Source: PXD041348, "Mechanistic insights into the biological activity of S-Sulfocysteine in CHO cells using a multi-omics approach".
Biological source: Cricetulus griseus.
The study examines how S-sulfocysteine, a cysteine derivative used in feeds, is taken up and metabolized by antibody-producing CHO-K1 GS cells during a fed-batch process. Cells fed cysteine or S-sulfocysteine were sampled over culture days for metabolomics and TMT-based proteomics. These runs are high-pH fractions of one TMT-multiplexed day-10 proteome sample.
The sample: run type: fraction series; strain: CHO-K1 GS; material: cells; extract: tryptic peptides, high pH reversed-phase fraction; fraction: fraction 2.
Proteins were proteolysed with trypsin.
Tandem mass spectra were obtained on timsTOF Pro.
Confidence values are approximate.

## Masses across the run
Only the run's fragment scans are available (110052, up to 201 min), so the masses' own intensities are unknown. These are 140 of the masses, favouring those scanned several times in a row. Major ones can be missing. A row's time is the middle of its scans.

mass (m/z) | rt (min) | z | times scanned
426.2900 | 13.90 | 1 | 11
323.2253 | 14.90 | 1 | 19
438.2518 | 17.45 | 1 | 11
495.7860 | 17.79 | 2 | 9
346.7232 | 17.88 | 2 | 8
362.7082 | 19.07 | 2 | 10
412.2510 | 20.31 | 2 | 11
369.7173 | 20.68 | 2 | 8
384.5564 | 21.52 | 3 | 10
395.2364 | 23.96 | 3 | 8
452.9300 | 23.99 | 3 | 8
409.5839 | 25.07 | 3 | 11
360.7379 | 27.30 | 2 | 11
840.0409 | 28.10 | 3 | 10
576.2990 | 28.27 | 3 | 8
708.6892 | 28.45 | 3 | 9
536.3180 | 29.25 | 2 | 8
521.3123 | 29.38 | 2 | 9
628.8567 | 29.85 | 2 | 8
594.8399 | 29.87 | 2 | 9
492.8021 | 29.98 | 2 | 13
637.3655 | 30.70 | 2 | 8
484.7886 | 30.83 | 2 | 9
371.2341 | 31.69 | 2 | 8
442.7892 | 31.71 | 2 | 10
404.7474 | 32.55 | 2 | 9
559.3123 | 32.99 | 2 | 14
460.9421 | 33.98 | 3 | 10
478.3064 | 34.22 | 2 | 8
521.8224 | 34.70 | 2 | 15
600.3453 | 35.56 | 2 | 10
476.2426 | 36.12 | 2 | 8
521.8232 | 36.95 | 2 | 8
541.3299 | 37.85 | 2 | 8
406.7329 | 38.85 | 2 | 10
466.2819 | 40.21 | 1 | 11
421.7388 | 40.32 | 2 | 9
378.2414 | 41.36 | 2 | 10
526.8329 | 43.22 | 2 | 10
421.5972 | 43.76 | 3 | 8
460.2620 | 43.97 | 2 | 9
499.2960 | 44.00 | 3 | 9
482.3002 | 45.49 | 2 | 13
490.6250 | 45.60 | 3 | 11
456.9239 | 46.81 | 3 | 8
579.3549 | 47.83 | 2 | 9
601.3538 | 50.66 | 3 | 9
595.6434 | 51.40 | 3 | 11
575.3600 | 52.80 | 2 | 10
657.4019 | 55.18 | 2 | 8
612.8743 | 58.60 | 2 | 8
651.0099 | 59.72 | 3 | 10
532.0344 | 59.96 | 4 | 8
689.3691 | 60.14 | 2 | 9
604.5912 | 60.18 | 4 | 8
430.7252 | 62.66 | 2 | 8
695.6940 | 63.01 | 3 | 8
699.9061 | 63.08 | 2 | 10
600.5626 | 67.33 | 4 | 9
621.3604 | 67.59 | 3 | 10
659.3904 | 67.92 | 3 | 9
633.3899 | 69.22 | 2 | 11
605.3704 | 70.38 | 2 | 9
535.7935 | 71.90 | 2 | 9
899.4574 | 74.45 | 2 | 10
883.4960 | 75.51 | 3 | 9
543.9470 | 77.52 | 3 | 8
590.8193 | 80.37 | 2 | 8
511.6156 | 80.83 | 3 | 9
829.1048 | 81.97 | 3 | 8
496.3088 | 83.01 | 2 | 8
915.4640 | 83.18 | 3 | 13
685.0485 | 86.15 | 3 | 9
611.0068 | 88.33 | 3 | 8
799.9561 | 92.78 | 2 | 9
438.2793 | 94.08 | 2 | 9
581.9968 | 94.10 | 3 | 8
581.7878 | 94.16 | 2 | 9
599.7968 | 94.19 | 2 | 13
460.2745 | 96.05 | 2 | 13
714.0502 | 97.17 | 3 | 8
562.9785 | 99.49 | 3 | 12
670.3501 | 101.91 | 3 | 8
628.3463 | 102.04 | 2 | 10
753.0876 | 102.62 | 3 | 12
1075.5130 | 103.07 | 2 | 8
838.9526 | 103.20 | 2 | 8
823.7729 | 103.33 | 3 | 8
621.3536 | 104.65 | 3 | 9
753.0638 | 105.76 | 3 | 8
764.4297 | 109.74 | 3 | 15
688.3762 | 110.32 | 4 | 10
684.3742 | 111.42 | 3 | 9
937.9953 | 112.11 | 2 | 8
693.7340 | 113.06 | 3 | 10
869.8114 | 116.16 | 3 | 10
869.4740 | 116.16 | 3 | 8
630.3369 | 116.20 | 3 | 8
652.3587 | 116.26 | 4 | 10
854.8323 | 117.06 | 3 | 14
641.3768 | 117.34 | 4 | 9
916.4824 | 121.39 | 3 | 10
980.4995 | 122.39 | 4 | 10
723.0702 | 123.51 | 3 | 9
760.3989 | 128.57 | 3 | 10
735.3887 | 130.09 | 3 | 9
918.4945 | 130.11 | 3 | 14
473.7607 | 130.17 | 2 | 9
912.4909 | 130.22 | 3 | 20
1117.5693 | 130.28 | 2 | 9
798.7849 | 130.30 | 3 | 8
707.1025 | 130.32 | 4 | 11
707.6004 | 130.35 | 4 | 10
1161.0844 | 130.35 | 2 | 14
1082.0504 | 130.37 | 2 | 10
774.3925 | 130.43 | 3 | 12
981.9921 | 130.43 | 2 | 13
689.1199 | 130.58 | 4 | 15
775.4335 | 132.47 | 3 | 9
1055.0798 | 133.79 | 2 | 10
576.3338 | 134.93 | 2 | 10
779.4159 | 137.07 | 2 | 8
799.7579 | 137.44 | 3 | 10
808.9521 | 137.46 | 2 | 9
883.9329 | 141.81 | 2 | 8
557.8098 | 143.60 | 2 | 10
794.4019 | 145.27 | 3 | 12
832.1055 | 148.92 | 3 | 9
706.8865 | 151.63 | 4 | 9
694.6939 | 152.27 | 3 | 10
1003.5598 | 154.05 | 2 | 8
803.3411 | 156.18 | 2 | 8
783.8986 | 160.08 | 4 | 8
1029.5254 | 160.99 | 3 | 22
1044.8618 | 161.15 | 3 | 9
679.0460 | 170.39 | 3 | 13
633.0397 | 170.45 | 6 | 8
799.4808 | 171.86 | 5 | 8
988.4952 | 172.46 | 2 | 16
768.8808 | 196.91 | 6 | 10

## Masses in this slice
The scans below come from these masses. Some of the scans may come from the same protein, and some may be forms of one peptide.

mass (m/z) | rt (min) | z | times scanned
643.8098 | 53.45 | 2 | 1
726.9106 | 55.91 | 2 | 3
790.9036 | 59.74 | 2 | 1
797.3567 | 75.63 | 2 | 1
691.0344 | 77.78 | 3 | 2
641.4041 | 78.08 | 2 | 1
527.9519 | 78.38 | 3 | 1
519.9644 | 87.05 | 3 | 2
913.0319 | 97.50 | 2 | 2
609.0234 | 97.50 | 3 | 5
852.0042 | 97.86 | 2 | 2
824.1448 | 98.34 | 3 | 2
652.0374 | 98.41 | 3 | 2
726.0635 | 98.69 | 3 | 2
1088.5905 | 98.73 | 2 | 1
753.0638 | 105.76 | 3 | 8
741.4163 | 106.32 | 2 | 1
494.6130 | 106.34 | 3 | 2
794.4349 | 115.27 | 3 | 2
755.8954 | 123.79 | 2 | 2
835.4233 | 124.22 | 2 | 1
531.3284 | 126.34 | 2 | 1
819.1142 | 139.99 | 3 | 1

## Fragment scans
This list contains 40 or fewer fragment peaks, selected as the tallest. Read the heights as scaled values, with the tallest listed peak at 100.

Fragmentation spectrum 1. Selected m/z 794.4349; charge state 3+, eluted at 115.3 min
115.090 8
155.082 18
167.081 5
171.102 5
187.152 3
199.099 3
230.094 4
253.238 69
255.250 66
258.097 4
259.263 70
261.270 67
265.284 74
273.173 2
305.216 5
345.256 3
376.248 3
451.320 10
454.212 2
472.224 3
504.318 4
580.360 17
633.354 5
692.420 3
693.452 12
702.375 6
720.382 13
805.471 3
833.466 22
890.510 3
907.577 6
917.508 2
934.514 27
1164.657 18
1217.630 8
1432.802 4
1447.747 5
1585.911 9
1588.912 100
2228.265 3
Top candidate: (tmtpro)-AQESLTPGEPC(cam)ITLEK(tmtpro)
Match confidence: 0.99
Protein: URB2 ribosome biogenesis 2 homolog (S. cerevisiae) (Urb2, G3GX18)
Explained peaks:
305.216,tag ion
376.248,b1
451.320,y1
472.224,PC(cam)IT internal
580.360,y2
633.354,b3
693.452,y3
702.375,b4-H2O
720.382,b4
805.471,a5
833.466,b5
907.577,y5
934.514,b6
1164.657,y7
1217.630,b9

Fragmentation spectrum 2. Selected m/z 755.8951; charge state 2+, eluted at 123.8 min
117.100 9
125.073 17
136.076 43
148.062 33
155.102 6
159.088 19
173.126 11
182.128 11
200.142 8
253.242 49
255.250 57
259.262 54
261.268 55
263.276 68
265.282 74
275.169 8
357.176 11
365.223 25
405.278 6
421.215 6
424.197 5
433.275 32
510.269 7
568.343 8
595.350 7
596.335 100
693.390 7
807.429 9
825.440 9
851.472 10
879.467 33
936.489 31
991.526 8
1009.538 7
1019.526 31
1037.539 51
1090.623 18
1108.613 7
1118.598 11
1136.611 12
Top candidate: (tmtpro)-QYPWGTVQVE
Match confidence: 0.99
Protein: Septin (Septin6, A0A9J7K1X3)
Explained peaks:
136.076,immonium Y
148.062,y1
357.176,y3-H2O
405.278,a1
433.275,b1
568.343,a2
596.335,b2
693.390,b3
851.472,a4
879.467,b4
936.489,b5
1009.538,a6
1019.526,b6-H2O
1037.539,b6
1108.613,a7
1118.598,b7-H2O
1136.611,b7

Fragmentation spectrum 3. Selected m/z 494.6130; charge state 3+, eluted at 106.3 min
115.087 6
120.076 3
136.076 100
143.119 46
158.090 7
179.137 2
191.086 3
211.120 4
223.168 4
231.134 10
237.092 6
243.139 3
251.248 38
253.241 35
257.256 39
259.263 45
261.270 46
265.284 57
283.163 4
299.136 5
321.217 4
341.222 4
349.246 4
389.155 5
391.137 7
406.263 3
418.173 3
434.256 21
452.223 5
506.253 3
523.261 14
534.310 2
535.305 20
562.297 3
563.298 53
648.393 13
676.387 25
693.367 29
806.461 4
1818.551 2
Top candidate: (tmtpro)-EELIGIAYNR
Match confidence: 0.99
Protein: Fermitin family homolog 2 isoform X2 (Fermt2, A0A8C2QEF2)
Explained peaks:
136.076,immonium Y
158.090,y1-NH3
406.263,a1
434.256,b1
452.223,y3
523.261,y4
535.305,a2
563.298,b2
648.393,a3
676.387,b3
693.367,y6

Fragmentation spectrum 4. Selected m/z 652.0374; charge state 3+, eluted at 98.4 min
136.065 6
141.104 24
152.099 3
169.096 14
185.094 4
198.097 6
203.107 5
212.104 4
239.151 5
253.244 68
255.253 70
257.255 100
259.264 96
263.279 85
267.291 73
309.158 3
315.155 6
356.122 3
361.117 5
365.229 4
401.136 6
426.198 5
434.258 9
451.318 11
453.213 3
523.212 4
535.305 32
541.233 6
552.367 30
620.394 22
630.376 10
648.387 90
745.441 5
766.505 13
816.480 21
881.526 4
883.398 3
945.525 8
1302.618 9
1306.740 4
Top candidate: (tmtpro)-ETLPAEQDLTTK(tmtpro)
Match confidence: 0.99
Protein: Proteasome subunit alpha type (Psma1, A0A8C2MK46)
Explained peaks:
426.198,PAEQ internal
434.258,b1
451.318,y1
535.305,b2
552.367,y2
620.394,a3
630.376,b3-H2O
648.387,b3
745.441,b4
766.505,y4
816.480,b5
881.526,y5
945.525,b6

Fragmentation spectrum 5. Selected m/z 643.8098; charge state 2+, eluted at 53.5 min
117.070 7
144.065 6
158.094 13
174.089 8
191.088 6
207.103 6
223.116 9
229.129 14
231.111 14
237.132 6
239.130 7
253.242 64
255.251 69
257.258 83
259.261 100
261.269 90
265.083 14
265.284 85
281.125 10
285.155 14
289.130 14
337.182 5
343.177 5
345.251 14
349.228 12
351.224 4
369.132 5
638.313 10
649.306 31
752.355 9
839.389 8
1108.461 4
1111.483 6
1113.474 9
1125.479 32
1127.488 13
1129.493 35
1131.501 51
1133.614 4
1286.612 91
Top candidate: (tmtpro)-SMDNSLC(cam)R
Match confidence: 0.90
Protein: Glutathione S-transferase theta-2 (LOC100766034, G3HY07)
Explained peaks:
158.094,y1-NH3
638.313,b3
649.306,y5
752.355,b4
839.389,b5
1286.612,prec

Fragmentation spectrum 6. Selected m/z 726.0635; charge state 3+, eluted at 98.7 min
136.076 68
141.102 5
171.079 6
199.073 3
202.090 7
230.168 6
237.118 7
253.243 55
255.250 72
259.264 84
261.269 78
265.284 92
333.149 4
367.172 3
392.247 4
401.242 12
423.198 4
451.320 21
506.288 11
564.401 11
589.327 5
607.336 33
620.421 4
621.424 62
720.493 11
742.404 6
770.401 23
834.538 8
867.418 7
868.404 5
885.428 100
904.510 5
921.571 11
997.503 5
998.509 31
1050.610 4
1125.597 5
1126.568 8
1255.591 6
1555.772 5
Top candidate: (tmtpro)-SNTYDLQESNVGLK(tmtpro)
Match confidence: 0.99
Protein: Septin (Septin6, A0A9J7K1X3)
Explained peaks:
136.076,immonium Y
392.247,b1
451.320,y1
506.288,b2
564.401,y2
589.327,b3-H2O
607.336,b3
621.424,y3
720.493,y4
742.404,a4
770.401,b4
834.538,y5
867.418,b5-H2O
868.404,b5-NH3
885.428,b5
921.571,y6
998.509,b6
1050.610,y7
1126.568,b7

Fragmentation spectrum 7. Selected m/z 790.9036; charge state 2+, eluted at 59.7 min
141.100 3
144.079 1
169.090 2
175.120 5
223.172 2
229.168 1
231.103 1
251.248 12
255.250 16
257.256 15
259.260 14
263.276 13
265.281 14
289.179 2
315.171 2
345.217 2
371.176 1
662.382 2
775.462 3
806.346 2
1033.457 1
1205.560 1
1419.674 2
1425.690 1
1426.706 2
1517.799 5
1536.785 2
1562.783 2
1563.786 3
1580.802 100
Top candidate: (tmtpro)-ATANLPAC(cam)STDR
Match confidence: 0.90
Protein: Ubiquitin-associated domain-containing protein 1 (Ubac1, A0A8C2MRM3)
Explained peaks:
175.120,y1
662.382,b4
775.462,b5
806.346,y7
1033.457,y9
1205.560,y11
1580.802,prec

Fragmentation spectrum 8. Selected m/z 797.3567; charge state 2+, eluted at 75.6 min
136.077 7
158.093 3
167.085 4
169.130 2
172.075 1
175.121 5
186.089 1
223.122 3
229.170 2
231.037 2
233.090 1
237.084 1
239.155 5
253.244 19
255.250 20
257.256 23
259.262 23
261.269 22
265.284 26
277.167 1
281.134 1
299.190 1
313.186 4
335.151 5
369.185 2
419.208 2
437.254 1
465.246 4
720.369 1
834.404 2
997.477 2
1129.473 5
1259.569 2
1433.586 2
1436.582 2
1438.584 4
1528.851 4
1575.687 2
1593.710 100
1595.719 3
Top candidate: (tmtpro)-C(cam)PSANYFDC(cam)R
Match confidence: 0.90
Protein: Proteasome subunit alpha type (Psma1, A0A8C2MK46)
Explained peaks:
136.077,immonium Y
158.093,y1-NH3
175.121,y1
335.151,y2
437.254,a1
465.246,b1
720.369,b4
834.404,b5
997.477,b6
1129.473,y9
1259.569,b8
1593.710,prec

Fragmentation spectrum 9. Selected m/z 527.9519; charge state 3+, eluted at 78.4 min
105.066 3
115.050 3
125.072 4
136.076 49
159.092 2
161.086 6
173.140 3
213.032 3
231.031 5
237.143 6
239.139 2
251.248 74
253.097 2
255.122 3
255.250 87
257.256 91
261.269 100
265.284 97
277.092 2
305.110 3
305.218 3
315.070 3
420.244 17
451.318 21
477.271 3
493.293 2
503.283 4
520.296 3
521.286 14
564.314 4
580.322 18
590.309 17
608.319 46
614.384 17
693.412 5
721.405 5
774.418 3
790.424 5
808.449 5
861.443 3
Top candidate: (tmtpro)-DTSISC(cam)YK(tmtpro)
Match confidence: 0.99
Protein: Fermitin family homolog 2 isoform X2 (Fermt2, A0A8C2QEF2)
Explained peaks:
136.076,immonium Y
420.244,b1
451.318,y1
493.293,a2
503.283,b2-H2O
521.286,b2
580.322,a3
590.309,b3-H2O
608.319,b3
614.384,y2
693.412,a4
721.405,b4
774.418,y3
790.424,b5-H2O
808.449,b5
861.443,y4

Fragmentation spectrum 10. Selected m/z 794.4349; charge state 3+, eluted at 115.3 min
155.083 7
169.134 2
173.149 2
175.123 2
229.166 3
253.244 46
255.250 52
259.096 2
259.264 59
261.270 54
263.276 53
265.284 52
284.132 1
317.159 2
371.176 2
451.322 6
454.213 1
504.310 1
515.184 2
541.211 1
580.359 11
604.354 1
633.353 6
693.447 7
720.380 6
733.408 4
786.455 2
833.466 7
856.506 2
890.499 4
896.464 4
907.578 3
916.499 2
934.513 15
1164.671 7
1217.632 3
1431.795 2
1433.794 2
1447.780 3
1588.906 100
Same precursor as scan 1 and at about the same time. Recurring here: that scan's b5, b6, b9, y1, y2, y3, y5 and y7.
Top candidate: (tmtpro)-AQESLTPGEPC(cam)ITLEK(tmtpro)
Match confidence: 0.90
Protein: URB2 ribosome biogenesis 2 homolog (S. cerevisiae) (Urb2, G3GX18)
Explained peaks:
451.322,y1
504.310,b2
580.359,y2
633.353,b3
693.447,y3
720.380,b4
833.466,b5
907.578,y5
916.499,b6-H2O
934.513,b6
1164.671,y7
1217.632,b9
1447.780,y10

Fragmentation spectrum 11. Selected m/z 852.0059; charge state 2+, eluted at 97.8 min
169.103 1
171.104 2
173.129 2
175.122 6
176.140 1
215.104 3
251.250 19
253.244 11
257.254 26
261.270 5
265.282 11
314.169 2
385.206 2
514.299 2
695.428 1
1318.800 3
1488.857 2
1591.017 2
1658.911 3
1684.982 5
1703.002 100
Top candidate: (ac)-ATVAATTK(tmtpro)VPEIR
Match confidence: 0.90
Protein: RuvB-like helicase (A0A8C2LXS0)
Explained peaks:
175.122,y1
215.104,b2
314.169,b3
385.206,b4
514.299,y4
695.428,y10²⁺
1318.800,y9
1703.002,prec

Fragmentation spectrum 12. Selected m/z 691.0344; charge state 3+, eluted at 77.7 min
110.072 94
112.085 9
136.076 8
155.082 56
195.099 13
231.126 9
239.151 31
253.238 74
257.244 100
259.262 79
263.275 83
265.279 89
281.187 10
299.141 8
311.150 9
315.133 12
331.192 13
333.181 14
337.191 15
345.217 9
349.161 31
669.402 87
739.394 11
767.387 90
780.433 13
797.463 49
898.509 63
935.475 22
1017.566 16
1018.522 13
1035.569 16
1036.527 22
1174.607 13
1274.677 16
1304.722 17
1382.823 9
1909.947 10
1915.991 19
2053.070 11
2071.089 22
Top candidate: (tmtpro)-FEGEPATHTQPGVQLR
Match confidence: 0.90
Protein: Septin (Septin6, A0A9J7K1X3)
Explained peaks:
110.072,immonium H
669.402,y6
739.394,a4
767.387,b4
780.433,y7-NH3
797.463,y7
898.509,y8
935.475,b6
1017.566,y9-H2O
1018.522,b7-H2O
1035.569,y9
1036.527,b7
2071.089,prec

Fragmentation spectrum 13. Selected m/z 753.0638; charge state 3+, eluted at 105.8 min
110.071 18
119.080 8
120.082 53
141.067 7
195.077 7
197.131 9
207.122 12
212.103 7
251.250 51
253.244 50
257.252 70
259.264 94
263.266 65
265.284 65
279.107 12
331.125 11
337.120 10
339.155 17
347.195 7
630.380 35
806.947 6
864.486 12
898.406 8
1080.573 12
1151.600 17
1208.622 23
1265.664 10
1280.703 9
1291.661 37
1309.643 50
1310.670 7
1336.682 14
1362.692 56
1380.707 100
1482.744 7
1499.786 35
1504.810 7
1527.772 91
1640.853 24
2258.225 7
Top candidate: not identified

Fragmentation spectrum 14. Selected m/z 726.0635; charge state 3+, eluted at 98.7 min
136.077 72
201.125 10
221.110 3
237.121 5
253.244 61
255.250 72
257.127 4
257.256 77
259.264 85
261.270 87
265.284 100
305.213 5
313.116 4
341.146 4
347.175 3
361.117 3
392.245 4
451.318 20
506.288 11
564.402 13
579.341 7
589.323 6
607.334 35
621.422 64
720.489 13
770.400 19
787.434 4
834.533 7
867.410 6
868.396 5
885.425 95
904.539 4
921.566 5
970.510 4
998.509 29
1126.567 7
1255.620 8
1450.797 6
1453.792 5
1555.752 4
The same precursor as scan 6 and at about the same time. Recurring here: that scan's b6, b7, y1, y2, y3, y4, y5 and y6.
Top candidate: (tmtpro)-SNTYDLQESNVGLK(tmtpro)
Match confidence: 0.99
Protein: Septin (Septin6, A0A9J7K1X3)
Explained peaks:
136.077,immonium Y
305.213,tag ion
392.245,b1
451.318,y1
506.288,b2
564.402,y2
579.341,a3
589.323,b3-H2O
607.334,b3
621.422,y3
720.489,y4
770.400,b4
834.533,y5
867.410,b5-H2O
868.396,b5-NH3
885.425,b5
904.539,y6-NH3
921.566,y6
970.510,a6
998.509,b6
1126.567,b7
1255.620,b8
1555.752,b11

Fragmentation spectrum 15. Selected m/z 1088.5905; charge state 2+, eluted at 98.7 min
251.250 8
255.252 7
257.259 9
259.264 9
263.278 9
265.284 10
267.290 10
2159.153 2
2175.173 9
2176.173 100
Top candidate: (tmtpro)-SNTYDLQESNVGLK(tmtpro)
Match confidence: 0.60
Protein: Septin (Septin6, A0A9J7K1X3), if the peptide is right
Explained peaks:
2176.173,prec

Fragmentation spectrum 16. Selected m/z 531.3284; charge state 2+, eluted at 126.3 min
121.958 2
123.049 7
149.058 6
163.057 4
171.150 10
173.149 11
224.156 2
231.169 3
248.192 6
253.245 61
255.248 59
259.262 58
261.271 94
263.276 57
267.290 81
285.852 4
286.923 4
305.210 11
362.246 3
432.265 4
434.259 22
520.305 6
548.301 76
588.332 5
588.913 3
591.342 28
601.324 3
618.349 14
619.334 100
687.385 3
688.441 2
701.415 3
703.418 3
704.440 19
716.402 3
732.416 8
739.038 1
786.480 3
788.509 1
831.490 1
Top candidate: (tmtpro)-ENAIVVL
Match confidence: 0.95
Protein: 1-acyl-sn-glycerol-3-phosphate acyltransferase delta (Agpat4, G3HGQ9)
Explained peaks:
231.169,y2
434.259,b1
520.305,a2
548.301,b2
591.342,a3
601.324,b3-H2O
619.334,b3
732.416,b4
831.490,b5

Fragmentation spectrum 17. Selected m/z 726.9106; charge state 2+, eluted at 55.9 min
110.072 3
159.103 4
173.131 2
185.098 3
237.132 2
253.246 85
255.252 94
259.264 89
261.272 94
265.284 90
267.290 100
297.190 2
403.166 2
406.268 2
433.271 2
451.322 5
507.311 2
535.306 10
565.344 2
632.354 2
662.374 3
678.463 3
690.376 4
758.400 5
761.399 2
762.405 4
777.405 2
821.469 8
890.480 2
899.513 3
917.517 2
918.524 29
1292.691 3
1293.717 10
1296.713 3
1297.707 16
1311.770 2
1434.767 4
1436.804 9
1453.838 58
Top candidate: (tmtpro)-TEPPSADK(tmtpro)
Match confidence: 0.90
Protein: GrpE protein homolog (I79_002045, G3GWC4)
Explained peaks:
406.268,b1
451.322,y1
507.311,a2
535.306,b2
632.354,b3
821.469,y5
918.524,y6

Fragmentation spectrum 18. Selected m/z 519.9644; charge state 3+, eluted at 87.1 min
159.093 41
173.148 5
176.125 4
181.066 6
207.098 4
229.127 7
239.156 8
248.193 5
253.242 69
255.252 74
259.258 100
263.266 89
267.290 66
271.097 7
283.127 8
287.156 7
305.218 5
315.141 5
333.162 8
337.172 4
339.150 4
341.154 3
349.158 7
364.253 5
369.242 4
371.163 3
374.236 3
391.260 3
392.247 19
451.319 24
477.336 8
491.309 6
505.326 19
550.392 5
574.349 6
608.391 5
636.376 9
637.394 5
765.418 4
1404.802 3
Top candidate: (tmtpro)-SLMEQDVK(tmtpro)
Match confidence: 0.90
Protein: Fermitin family homolog 2 isoform X2 (Fermt2, A0A8C2QEF2)
Explained peaks:
305.218,tag ion
364.253,a1
392.247,b1
451.319,y1
477.336,a2
505.326,b2
550.392,y2
636.376,b3
765.418,b4

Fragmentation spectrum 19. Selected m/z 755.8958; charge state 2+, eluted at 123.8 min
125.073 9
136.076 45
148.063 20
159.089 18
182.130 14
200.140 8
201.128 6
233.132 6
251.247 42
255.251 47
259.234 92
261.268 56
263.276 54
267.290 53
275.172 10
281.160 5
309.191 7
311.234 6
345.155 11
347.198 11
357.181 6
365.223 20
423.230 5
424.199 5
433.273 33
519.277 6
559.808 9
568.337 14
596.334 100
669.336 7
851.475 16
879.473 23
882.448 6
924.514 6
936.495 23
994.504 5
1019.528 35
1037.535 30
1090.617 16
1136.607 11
Same precursor as scan 2 and at about the same time. Shared peaks include that scan's b1, b2, b4, b5, b6, b7 and y1.
Top candidate: (tmtpro)-QYPWGTVQVE
Match confidence: 0.99
Protein: Septin (Septin6, A0A9J7K1X3)
Explained peaks:
136.076,immonium Y
148.063,y1
159.089,immonium W
345.155,WGT internal
357.181,y3-H2O
433.273,b1
568.337,a2
596.334,b2
669.336,PWGTVQ internal
851.475,a4
879.473,b4
936.495,b5
1019.528,b6-H2O
1037.535,b6
1136.607,b7

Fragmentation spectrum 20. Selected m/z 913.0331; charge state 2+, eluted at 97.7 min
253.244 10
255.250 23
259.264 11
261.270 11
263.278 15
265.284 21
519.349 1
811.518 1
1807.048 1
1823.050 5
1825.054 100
Top candidate: (tmtpro)-TLPAEQDLTTK(tmtpro)
Match confidence: 0.60
Protein: Proteasome subunit alpha type (Psma1, A0A8C2MK46), if the peptide is right
Explained peaks:
519.349,b2
1825.054,prec

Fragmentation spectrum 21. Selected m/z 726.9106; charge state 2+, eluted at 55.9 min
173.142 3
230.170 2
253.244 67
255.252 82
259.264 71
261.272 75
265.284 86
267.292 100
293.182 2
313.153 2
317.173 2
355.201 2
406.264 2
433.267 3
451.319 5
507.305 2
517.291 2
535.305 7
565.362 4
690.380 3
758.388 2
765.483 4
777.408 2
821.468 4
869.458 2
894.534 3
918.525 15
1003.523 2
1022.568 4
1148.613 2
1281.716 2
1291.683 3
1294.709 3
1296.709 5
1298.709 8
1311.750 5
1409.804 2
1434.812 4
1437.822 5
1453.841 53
Same precursor as scan 17 and at about the same time. Shared peaks include scan 17's b1, b2, y1, y5 and y6.
Top candidate: (tmtpro)-TEPPSADK(tmtpro)
Match confidence: 0.90
Protein: GrpE protein homolog (I79_002045, G3GWC4)
Explained peaks:
406.264,b1
451.319,y1
507.305,a2
517.291,b2-H2O
535.305,b2
821.468,y5
869.458,b6-H2O
918.525,y6

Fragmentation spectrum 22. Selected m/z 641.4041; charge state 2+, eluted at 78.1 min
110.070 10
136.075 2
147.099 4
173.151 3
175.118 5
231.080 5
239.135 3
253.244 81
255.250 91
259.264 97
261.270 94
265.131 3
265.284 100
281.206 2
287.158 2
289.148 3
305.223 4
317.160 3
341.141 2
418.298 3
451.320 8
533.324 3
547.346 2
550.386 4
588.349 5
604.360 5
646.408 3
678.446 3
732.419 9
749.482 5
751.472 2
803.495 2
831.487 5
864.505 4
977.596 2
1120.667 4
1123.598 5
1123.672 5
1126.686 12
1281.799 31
Top candidate: unidentified

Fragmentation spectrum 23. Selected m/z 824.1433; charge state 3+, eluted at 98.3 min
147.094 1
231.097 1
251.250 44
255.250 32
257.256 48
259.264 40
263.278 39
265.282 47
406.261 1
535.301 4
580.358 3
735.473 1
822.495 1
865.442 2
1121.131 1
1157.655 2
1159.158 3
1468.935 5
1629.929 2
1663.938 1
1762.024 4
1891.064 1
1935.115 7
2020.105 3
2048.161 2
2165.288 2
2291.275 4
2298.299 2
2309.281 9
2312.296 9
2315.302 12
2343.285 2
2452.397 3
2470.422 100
Against scan 17, this peptide measures about 1017.60 Da heavier. Recurring here: that scan's b1 and b2. Moved by the same mass: scan 17's y1 to 1468.935 (y7 here).
Top candidate: (tmtpro)-TEPPSADK(tmtpro)TLLEEK(tmtpro)
Match confidence: 0.90
Protein: GrpE protein homolog (I79_002045, G3GWC4)
Explained peaks:
406.261,b1
535.301,b2
580.358,y2
822.495,y4
1468.935,y7
1762.024,b11
1891.064,b12
2020.105,b13
2048.161,y13-NH3
2470.422,prec

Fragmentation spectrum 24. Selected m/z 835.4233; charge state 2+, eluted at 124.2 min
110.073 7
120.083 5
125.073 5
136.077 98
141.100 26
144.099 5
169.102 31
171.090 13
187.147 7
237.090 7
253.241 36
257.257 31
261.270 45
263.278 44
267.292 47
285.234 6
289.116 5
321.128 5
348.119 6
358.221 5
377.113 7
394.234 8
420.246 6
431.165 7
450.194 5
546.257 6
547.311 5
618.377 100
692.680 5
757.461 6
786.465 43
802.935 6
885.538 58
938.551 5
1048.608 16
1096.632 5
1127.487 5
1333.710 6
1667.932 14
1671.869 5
Top candidate: (tmtpro)-DVVPAVYDC(cam)TLN
Match confidence: 0.50
Protein: 1-acyl-sn-glycerol-3-phosphate acyltransferase delta (Agpat4, G3HGQ9), if the peptide is right
Explained peaks:
136.077,immonium Y
377.113,DC(cam)T internal
420.246,b1
546.257,PAVYD internal
618.377,b3
786.465,b5
885.538,b6
1048.608,b7

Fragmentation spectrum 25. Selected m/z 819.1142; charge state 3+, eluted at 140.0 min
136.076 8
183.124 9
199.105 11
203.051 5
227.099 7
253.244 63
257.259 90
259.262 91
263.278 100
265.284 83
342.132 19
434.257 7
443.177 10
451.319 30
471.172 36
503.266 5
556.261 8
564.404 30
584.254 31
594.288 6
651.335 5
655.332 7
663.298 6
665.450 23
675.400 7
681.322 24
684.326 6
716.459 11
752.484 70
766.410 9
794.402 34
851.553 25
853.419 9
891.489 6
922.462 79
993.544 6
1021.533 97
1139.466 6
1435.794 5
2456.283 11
Top candidate: (tmtpro)-EC(cam)SLQVPEDELVSTLK(tmtpro)
Match confidence: 0.99
Protein: Ubiquitin-like protein 4A (Ubl4a, A0A9J7GJS3)
Explained peaks:
342.132,PED internal
434.257,b1
451.319,y1
471.172,PEDE internal
564.404,y2
584.254,PEDEL internal
594.288,b2
665.450,y3
681.322,b3
752.484,y4
766.410,a4
794.402,b4
851.553,y5
922.462,b5
1021.533,b6

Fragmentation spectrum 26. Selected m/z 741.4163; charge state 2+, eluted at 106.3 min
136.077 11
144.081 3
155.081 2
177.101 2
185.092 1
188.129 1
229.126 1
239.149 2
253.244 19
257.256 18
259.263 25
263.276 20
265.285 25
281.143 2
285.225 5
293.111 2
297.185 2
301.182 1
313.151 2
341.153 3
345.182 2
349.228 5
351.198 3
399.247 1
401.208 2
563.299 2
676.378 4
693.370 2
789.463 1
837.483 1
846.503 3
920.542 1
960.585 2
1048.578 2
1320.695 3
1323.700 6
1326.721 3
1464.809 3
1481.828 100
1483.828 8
Same neutral mass as scan 3, in a different charge state and at about the same time. The peaks in common include scan 3's b2, b3 and y6.
Top candidate: (tmtpro)-EELIGIAYNR
Match confidence: 0.90
Protein: Fermitin family homolog 2 isoform X2 (Fermt2, A0A8C2QEF2)
Explained peaks:
136.077,immonium Y
563.299,b2
676.378,b3
693.370,y6
789.463,b4
846.503,b5
1048.578,y9
1481.828,prec

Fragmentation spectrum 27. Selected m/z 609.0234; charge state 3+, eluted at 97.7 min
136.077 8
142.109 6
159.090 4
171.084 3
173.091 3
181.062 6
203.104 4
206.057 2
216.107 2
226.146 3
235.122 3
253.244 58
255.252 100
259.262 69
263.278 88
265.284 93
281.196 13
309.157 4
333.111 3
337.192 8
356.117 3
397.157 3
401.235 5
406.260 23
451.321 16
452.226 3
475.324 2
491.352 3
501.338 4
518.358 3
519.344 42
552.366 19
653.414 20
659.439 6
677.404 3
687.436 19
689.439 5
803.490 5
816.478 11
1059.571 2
Relative to scan 4, this peptide measures about 129.04 Da lighter. Shared peaks include that scan's y1 and y2. Moved by the same mass: that scan's b2 to 406.260 (b1 here), b3 to 519.344 (b2 here), b5 to 687.436 (b4 here), b6 to 816.478 (b5 here).
Top candidate: (tmtpro)-TLPAEQDLTTK(tmtpro)
Match confidence: 0.99
Protein: Proteasome subunit alpha type (Psma1, A0A8C2MK46)
Explained peaks:
406.260,b1
451.321,y1
491.352,a2
501.338,b2-H2O
519.344,b2
552.366,y2
653.414,y3
659.439,a4
687.436,b4
816.478,b5
1059.571,b7

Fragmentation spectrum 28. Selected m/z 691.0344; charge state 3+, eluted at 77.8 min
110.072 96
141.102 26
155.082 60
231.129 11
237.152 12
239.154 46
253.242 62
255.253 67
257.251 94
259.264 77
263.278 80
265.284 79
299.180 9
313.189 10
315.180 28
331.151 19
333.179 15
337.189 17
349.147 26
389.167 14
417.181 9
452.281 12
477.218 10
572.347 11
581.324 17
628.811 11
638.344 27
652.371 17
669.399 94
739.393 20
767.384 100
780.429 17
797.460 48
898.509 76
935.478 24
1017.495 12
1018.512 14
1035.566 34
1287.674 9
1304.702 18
Same precursor as scan 12 and at about the same time. The peaks in common include scan 12's b4, b6, y6, y7, y8 and y9.
Top candidate: (tmtpro)-FEGEPATHTQPGVQLR
Match confidence: 0.99
Protein: Septin (Septin6, A0A9J7K1X3)
Explained peaks:
110.072,immonium H
155.082,PG internal
452.281,b1
572.347,y5
581.324,b2
628.811,b9-H2O²⁺
638.344,b3
652.371,y6-NH3
669.399,y6
739.393,a4
767.384,b4
780.429,y7-NH3
797.460,y7
898.509,y8
935.478,b6
1018.512,b7-H2O
1035.566,y9
1287.674,y12-NH3
1304.702,y12

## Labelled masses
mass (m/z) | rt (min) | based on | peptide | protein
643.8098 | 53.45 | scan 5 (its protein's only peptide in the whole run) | (tmtpro)-SMDNSLC(cam)R | Glutathione S-transferase theta-2 (G3HY07) (rests on one peptide)
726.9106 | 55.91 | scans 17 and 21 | (tmtpro)-TEPPSADK(tmtpro) | GrpE protein homolog (G3GWC4)
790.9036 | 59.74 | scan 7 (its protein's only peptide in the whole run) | (tmtpro)-ATANLPAC(cam)STDR | Ubac1 (rests on one peptide)
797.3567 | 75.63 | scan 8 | (tmtpro)-C(cam)PSANYFDC(cam)R | Psma1
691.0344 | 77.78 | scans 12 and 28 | (tmtpro)-FEGEPATHTQPGVQLR | Septin6
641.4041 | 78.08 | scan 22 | no label | -
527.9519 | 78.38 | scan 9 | (tmtpro)-DTSISC(cam)YK(tmtpro) | Fermt2
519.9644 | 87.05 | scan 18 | (tmtpro)-SLMEQDVK(tmtpro) | Fermt2
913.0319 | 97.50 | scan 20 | (tmtpro)-TLPAEQDLTTK(tmtpro) (uncertain) | Psma1, if the peptide is right
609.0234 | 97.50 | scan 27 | (tmtpro)-TLPAEQDLTTK(tmtpro) | Psma1
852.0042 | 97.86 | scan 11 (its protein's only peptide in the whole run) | (ac)-ATVAATTK(tmtpro)VPEIR | RuvB-like helicase (A0A8C2LXS0) (rests on one peptide)
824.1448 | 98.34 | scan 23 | (tmtpro)-TEPPSADK(tmtpro)TLLEEK(tmtpro) | GrpE protein homolog (G3GWC4)
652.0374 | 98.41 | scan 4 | (tmtpro)-ETLPAEQDLTTK(tmtpro) | Psma1
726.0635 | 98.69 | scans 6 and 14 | (tmtpro)-SNTYDLQESNVGLK(tmtpro) | Septin6
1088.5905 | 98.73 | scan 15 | (tmtpro)-SNTYDLQESNVGLK(tmtpro) (uncertain) | Septin6, if the peptide is right
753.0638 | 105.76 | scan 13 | no label | -
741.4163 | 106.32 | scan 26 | (tmtpro)-EELIGIAYNR | Fermt2
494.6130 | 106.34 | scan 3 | (tmtpro)-EELIGIAYNR | Fermt2
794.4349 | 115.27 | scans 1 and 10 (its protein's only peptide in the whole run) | (tmtpro)-AQESLTPGEPC(cam)ITLEK(tmtpro) | Urb2 (rests on one peptide)
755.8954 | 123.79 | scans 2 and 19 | (tmtpro)-QYPWGTVQVE | Septin6
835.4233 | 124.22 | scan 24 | (tmtpro)-DVVPAVYDC(cam)TLN (uncertain) | Agpat4, if the peptide is right
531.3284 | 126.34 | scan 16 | (tmtpro)-ENAIVVL | Agpat4
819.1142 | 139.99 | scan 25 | (tmtpro)-EC(cam)SLQVPEDELVSTLK(tmtpro) | Ubl4a

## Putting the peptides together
- Scans 2, 6, 12, 14, 19 and 28: 3 peptides of Septin (Septin6, A0A9J7K1X3). These scans cover residues 67-96 and 255-264 of its 434 residues. Scan 15 may belong here too.
- Scans 3, 9, 18 and 26: 3 peptides of Fermitin family homolog 2 isoform X2 (Fermt2, A0A8C2QEF2). These scans cover residues 269-276, 412-419 and 594-603 of its 691 residues.
- Scans 4, 8 and 27: 3 peptides of Proteasome subunit alpha type (Psma1, A0A8C2MK46). These scans cover residues 152-161 and 201-212 of its 267 residues. Scan 20 may belong here too.
- Scans 17, 21 and 23: 2 peptides of GrpE protein homolog (I79_002045, G3GWC4). These scans cover residues 105-118 of its 271 residues.